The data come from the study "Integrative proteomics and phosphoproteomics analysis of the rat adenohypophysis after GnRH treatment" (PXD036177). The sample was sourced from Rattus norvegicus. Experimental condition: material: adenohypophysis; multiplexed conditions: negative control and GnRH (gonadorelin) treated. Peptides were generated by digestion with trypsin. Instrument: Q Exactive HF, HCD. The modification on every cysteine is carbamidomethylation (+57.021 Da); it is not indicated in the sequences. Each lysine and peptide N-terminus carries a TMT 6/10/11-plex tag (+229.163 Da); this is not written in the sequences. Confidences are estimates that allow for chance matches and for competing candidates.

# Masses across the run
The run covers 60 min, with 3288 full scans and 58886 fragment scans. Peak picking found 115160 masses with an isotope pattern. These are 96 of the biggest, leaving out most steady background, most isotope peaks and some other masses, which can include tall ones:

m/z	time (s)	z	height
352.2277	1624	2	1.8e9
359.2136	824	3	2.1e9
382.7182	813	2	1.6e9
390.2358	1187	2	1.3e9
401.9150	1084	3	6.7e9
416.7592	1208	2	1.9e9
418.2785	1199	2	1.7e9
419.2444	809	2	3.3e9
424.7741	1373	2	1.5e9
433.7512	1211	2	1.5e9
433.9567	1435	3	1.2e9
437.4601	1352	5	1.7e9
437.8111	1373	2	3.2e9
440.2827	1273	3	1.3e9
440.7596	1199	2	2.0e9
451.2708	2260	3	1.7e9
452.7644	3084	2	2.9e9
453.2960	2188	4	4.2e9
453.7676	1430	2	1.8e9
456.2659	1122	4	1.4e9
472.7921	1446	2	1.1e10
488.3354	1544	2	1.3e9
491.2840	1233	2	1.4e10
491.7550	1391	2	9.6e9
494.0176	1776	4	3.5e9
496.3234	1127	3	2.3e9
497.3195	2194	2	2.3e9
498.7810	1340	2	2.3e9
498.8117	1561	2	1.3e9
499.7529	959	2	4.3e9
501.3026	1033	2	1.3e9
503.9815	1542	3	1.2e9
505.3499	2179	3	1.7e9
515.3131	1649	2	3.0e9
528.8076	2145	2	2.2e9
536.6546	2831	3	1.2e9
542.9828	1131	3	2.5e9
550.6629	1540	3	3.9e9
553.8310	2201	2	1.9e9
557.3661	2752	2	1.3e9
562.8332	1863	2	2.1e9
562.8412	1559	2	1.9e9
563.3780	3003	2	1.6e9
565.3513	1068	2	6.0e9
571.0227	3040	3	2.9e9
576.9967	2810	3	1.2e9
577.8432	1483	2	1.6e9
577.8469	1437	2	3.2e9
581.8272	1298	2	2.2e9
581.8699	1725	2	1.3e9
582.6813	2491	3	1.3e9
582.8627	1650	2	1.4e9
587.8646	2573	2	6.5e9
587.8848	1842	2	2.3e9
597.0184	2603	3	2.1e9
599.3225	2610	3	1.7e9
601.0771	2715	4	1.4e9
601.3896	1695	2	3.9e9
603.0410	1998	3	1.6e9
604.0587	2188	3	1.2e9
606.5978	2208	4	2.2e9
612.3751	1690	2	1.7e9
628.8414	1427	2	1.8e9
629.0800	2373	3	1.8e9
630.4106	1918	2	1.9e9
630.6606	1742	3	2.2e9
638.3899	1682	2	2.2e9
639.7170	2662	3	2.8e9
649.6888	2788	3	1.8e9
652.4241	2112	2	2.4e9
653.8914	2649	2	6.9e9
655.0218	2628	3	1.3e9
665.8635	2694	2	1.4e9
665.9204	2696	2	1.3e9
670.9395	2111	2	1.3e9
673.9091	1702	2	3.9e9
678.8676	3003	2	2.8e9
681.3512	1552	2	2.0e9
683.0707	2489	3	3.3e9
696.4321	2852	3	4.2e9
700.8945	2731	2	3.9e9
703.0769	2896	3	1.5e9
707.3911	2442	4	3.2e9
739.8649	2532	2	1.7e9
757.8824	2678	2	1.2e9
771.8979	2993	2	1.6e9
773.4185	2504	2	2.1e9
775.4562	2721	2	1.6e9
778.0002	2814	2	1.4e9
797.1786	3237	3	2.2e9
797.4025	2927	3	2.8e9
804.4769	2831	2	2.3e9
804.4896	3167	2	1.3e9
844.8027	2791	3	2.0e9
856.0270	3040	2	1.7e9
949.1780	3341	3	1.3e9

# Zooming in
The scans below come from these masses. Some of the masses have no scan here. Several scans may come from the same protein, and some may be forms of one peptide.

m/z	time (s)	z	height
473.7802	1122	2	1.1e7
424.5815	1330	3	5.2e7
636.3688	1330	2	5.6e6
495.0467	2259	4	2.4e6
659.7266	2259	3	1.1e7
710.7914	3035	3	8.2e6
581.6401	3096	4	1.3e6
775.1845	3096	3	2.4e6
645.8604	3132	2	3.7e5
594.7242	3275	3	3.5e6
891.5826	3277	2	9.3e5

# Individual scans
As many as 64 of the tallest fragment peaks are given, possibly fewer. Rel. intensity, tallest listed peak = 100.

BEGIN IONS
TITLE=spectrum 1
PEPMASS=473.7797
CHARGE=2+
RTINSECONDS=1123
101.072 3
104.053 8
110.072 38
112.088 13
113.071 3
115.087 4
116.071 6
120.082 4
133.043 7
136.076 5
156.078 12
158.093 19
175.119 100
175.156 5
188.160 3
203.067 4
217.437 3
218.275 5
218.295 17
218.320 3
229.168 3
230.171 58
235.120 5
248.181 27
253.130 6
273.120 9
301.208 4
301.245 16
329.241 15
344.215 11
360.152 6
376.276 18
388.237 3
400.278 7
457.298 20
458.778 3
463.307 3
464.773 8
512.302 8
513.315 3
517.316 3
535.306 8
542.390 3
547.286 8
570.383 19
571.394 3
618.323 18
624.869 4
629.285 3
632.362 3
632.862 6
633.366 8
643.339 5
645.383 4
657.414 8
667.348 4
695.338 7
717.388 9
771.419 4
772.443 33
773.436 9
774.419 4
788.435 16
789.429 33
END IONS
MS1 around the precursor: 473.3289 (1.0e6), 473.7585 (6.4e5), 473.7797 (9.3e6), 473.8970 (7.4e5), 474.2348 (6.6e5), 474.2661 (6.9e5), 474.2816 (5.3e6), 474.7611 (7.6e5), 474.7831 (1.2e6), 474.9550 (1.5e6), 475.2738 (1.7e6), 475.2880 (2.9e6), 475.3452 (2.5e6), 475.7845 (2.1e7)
ID: VAGISDR
Estimated probability: 85%
Close rivals: -
Protein: Tenascin-R (Tnr, F1LQ63)
Peaks accounted for:
* 112.088 = immonium R-NH3
* 158.093 = y1-NH3
* 175.119 = y1
* 230.171 = whole tag
* 273.120 = y2-NH3
* 301.245 = a1
* 329.241 = b1
* 360.152 = y3-NH3
* 400.278 = b2
* 457.298 = b3
* 464.773 = p-H2O 2+
* 542.390 = a4
* 547.286 = y5
* 570.383 = b4
* 618.323 = y6
* 657.414 = b5
* 772.443 = b6

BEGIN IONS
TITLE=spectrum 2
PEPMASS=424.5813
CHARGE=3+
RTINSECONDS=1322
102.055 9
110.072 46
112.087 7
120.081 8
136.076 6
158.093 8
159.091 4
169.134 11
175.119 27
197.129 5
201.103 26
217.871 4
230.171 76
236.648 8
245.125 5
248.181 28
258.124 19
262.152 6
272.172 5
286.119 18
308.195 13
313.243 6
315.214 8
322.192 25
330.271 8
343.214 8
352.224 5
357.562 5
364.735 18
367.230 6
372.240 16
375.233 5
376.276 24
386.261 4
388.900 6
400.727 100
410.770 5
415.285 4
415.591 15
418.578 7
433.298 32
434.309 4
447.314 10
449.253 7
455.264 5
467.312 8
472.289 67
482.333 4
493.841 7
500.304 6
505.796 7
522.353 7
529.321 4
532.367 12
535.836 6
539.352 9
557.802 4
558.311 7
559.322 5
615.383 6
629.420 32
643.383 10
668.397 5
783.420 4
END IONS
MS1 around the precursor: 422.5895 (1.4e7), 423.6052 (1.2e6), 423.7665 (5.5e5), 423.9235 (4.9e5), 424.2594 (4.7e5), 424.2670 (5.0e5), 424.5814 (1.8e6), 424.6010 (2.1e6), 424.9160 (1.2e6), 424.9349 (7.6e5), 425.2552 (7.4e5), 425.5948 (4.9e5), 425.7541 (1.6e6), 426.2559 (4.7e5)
ID: RLGEDPLSR
Estimated probability: 98%
Close rivals: -
Protein: Eukaryotic translation initiation factor 3 subunit A (Eif3a, Q1JU68)
Peaks accounted for:
* 102.055 = immonium E
* 112.087 = immonium R-NH3
* 158.093 = y1-NH3
* 175.119 = y1
* 230.171 = whole tag
* 236.648 = y4 2+
* 245.125 = y2-NH3
* 262.152 = y2
* 343.214 = b4 2+
* 375.233 = y3
* 400.727 = b5 2+
* 418.578 = p-H2O 3+
* 449.253 = b6 2+
* 455.264 = y4-NH3
* 472.289 = y4
* 482.333 = b2-NH3
* 505.796 = b7 2+
* 539.352 = b3-NH3
* 668.397 = b4-NH3
* 783.420 = b5-NH3

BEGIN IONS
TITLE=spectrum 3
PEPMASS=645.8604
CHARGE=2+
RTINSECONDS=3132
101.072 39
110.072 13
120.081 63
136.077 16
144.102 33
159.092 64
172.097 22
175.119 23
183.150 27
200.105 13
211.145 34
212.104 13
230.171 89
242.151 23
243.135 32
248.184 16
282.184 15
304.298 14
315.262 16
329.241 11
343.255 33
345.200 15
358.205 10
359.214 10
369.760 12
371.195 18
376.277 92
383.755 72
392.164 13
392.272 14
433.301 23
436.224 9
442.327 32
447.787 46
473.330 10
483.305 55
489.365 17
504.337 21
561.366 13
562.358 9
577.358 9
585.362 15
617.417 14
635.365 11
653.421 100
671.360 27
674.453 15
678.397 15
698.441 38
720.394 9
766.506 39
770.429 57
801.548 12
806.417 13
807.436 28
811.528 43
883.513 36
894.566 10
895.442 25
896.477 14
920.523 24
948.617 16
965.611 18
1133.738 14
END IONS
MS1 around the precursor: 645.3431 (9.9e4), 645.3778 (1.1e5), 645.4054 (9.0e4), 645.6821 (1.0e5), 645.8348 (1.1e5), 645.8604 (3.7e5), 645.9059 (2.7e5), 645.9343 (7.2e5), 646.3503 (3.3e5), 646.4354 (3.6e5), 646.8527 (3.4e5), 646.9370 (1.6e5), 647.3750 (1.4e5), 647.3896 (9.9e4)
ID: unknown

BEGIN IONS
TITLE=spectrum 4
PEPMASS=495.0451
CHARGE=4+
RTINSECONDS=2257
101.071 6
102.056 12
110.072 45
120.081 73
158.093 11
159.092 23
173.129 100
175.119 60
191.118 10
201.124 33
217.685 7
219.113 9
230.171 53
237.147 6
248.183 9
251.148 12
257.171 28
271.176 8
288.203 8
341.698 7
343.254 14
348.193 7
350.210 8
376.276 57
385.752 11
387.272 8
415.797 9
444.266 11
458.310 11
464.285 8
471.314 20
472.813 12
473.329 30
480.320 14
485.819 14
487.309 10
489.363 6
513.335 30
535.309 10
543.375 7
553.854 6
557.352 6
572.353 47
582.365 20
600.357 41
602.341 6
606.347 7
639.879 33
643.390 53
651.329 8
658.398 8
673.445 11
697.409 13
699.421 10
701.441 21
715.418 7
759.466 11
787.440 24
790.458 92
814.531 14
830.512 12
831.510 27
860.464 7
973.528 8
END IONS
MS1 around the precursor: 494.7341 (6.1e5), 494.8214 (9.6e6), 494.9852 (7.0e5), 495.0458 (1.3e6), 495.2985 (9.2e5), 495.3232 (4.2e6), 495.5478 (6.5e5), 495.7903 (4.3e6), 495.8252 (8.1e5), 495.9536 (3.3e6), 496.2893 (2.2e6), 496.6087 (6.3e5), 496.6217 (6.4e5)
ID: LQEVDGFEKPK
Estimated probability: 99%
Close rivals: -
Protein: Methyltransferase-like protein 5 (Mettl5, A0A8I6AKX6)
Peaks accounted for:
* 101.071 = immonium Q
* 102.056 = immonium E
* 120.081 = immonium F
* 230.171 = whole tag
* 343.254 = b1
* 376.276 = y1
* 415.797 = y3 2+
* 471.314 = b2
* 473.329 = y2
* 480.320 = y4 2+
* 553.854 = y5 2+
* 582.365 = y6 2+
* 600.357 = b3
* 639.879 = y7 2+
* 699.421 = b4

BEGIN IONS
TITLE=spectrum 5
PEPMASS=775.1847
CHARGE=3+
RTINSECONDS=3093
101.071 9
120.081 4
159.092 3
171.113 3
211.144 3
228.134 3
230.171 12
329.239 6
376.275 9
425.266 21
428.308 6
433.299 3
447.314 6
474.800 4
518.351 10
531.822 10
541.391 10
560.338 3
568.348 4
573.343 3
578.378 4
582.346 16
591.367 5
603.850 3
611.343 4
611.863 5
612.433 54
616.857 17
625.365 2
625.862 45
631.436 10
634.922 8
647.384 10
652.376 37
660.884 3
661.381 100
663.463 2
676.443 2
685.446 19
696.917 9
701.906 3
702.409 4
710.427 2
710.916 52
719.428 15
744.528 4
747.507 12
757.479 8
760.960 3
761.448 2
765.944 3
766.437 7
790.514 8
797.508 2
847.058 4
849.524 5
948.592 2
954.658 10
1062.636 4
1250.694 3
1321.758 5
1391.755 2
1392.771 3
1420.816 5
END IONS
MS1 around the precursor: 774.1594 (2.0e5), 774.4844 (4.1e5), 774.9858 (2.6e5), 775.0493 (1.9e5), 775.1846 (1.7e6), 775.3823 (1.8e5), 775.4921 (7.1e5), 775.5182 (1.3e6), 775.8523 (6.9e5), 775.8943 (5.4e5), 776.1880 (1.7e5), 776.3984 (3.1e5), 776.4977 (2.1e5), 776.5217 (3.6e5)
ID: LAKPLSSLTPLILAAK
Estimated probability: 90%
Close rivals: -
Protein: Serine/threonine-protein kinase PAK 2 (Pak2, Q64303) (or a close relative)
Peaks accounted for:
* 230.171 = whole tag
* 376.275 = y1
* 447.314 = y2
* 518.351 = y3
* 578.378 = b7 2+
* 631.436 = y4
* 634.922 = b8 2+
* 676.443 = b9-H2O 2+
* 685.446 = b9 2+
* 790.514 = b11 2+
* 847.058 = b12 2+
* 954.658 = y7

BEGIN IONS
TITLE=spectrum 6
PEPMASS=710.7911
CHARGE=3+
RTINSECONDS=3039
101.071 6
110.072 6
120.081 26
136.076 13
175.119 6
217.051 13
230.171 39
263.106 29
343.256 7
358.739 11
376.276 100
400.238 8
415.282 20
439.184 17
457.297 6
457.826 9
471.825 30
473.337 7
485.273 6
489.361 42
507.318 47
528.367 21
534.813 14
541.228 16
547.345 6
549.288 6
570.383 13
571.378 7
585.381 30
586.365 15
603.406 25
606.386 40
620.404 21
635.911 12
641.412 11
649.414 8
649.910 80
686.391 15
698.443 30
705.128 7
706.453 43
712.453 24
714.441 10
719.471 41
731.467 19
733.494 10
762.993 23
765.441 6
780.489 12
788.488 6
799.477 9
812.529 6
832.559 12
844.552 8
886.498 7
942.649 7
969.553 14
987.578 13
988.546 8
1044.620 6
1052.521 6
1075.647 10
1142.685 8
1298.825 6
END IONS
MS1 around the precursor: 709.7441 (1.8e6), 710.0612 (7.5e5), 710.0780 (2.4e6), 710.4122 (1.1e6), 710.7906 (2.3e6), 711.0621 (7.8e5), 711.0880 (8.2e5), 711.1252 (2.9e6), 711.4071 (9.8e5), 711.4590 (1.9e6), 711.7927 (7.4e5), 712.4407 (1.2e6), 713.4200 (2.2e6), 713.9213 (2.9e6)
ID: KELIINEILVMK
Estimated probability: 99%
Close rivals: -
Protein: Serine/threonine-protein kinase PAK 2 (Pak2, Q64303)
Peaks accounted for:
* 230.171 = whole tag
* 358.739 = b2 2+
* 376.276 = y1
* 415.282 = b3 2+
* 471.825 = b4 2+
* 507.318 = y2
* 528.367 = b5 2+
* 606.386 = y3
* 649.910 = b7 2+
* 706.453 = b8 2+
* 719.471 = y4
* 762.993 = b9 2+
* 812.529 = b10 2+
* 832.559 = y5
* 942.649 = b4
* 1075.647 = y7

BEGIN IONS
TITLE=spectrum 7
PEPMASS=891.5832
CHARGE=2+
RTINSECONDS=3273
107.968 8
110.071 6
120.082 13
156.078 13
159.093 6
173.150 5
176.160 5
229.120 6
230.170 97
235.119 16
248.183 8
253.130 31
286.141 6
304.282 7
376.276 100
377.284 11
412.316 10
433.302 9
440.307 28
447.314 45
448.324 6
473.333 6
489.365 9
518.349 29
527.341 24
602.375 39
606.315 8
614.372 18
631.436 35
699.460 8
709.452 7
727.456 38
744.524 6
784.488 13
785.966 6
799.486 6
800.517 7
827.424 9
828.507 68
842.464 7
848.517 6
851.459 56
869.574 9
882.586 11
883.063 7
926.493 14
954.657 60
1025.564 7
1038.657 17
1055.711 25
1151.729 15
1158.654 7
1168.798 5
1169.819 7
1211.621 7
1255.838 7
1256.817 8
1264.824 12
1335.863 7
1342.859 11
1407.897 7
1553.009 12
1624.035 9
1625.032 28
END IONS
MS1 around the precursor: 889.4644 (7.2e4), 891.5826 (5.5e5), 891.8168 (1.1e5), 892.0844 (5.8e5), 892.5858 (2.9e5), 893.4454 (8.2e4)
Compared with scan 5, this peptide measures about 541.38 Da lighter. Shared peaks include scan 5's y1, y2, y3, y4 and y7.
ID: PLSSLTPLILAAK
Estimated probability: 99%
Close rivals: -
Protein: Serine/threonine-protein kinase PAK 2 (Pak2, Q64303) (or a close relative)
Peaks accounted for:
* 230.170 = whole tag
* 376.276 = y1
* 412.316 = a2
* 440.307 = b2
* 447.314 = y2
* 518.349 = y3
* 527.341 = b3
* 614.372 = b4
* 631.436 = y4
* 699.460 = a5
* 709.452 = b5-H2O
* 727.456 = b5
* 744.524 = y5
* 800.517 = a6
* 828.507 = b6
* 882.586 = p-H2O 2+
* 883.063 = p-NH3 2+
* 954.657 = y7
* 1038.657 = b8
* 1055.711 = y8
* 1151.729 = b9
* 1168.798 = y9
* 1255.838 = y10
* 1264.824 = b10
* 1335.863 = b11
* 1342.859 = y11

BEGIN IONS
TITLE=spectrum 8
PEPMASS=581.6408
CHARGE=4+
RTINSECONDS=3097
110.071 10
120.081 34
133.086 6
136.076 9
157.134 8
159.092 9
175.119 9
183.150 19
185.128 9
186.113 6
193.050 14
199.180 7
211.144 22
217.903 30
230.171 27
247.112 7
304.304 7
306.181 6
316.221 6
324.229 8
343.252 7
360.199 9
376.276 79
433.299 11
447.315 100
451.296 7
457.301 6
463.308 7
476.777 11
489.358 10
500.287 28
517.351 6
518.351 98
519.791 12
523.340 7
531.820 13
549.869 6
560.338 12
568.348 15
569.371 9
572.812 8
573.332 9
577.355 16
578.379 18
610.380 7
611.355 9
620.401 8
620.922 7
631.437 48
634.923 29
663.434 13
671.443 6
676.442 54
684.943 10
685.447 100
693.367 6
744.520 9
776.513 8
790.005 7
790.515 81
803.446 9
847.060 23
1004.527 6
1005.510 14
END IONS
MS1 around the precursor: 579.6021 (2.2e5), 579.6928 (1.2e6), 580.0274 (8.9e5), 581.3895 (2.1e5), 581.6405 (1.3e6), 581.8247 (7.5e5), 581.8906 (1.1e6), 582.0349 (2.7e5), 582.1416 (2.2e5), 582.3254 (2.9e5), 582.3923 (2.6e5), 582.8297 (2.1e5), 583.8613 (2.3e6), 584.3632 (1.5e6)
The same neutral mass as scan 5, at another charge and at about the same time. The peaks in common include scan 5's b8 2+, b9 2+, b11 2+, b12 2+, y1, y2, y3 and y4.
ID: LAKPLSSLTPLILAAK
Estimated probability: 99%
Close rivals: -
Protein: Serine/threonine-protein kinase PAK 2 (Pak2, Q64303) (or a close relative)
Peaks accounted for:
* 157.134 = LA-CO internal
* 183.150 = PL-CO internal
* 185.128 = LA internal
* 211.144 = PL internal
* 230.171 = whole tag
* 316.221 = y4 2+
* 324.229 = PLI internal
* 343.252 = b1
* 376.276 = y1
* 447.315 = y2
* 518.351 = y3
* 569.371 = b7-H2O 2+
* 578.379 = b7 2+
* 631.437 = y4
* 634.923 = b8 2+
* 676.442 = b9-H2O 2+
* 685.447 = b9 2+
* 744.520 = y5
* 790.515 = b11 2+
* 847.060 = b12 2+

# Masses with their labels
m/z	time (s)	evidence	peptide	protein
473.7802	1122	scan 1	VAGISDR	Tnr
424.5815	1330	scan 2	RLGEDPLSR	Eif3a
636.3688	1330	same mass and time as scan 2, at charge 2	RLGEDPLSR	Eif3a
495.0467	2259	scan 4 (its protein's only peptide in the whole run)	LQEVDGFEKPK	Mettl5 (rests on one peptide)
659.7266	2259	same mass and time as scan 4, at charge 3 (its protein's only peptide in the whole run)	LQEVDGFEKPK	Mettl5 (rests on one peptide)
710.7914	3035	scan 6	KELIINEILVMK	Pak2
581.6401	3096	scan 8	LAKPLSSLTPLILAAK	Pak2 (or a close relative)
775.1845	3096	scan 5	LAKPLSSLTPLILAAK	Pak2 (or a close relative)
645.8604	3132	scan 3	no label	-
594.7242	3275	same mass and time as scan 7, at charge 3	PLSSLTPLILAAK	Pak2 (or a close relative)
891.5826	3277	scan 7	PLSSLTPLILAAK	Pak2 (or a close relative)

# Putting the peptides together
- Scans 5, 6, 7 and 8: 3 peptides of Serine/threonine-protein kinase PAK 2 (Pak2, Q64303). These scans cover residues 288-299 and 502-517 of its 524 residues. 2 of the peptides could also come from a close relative.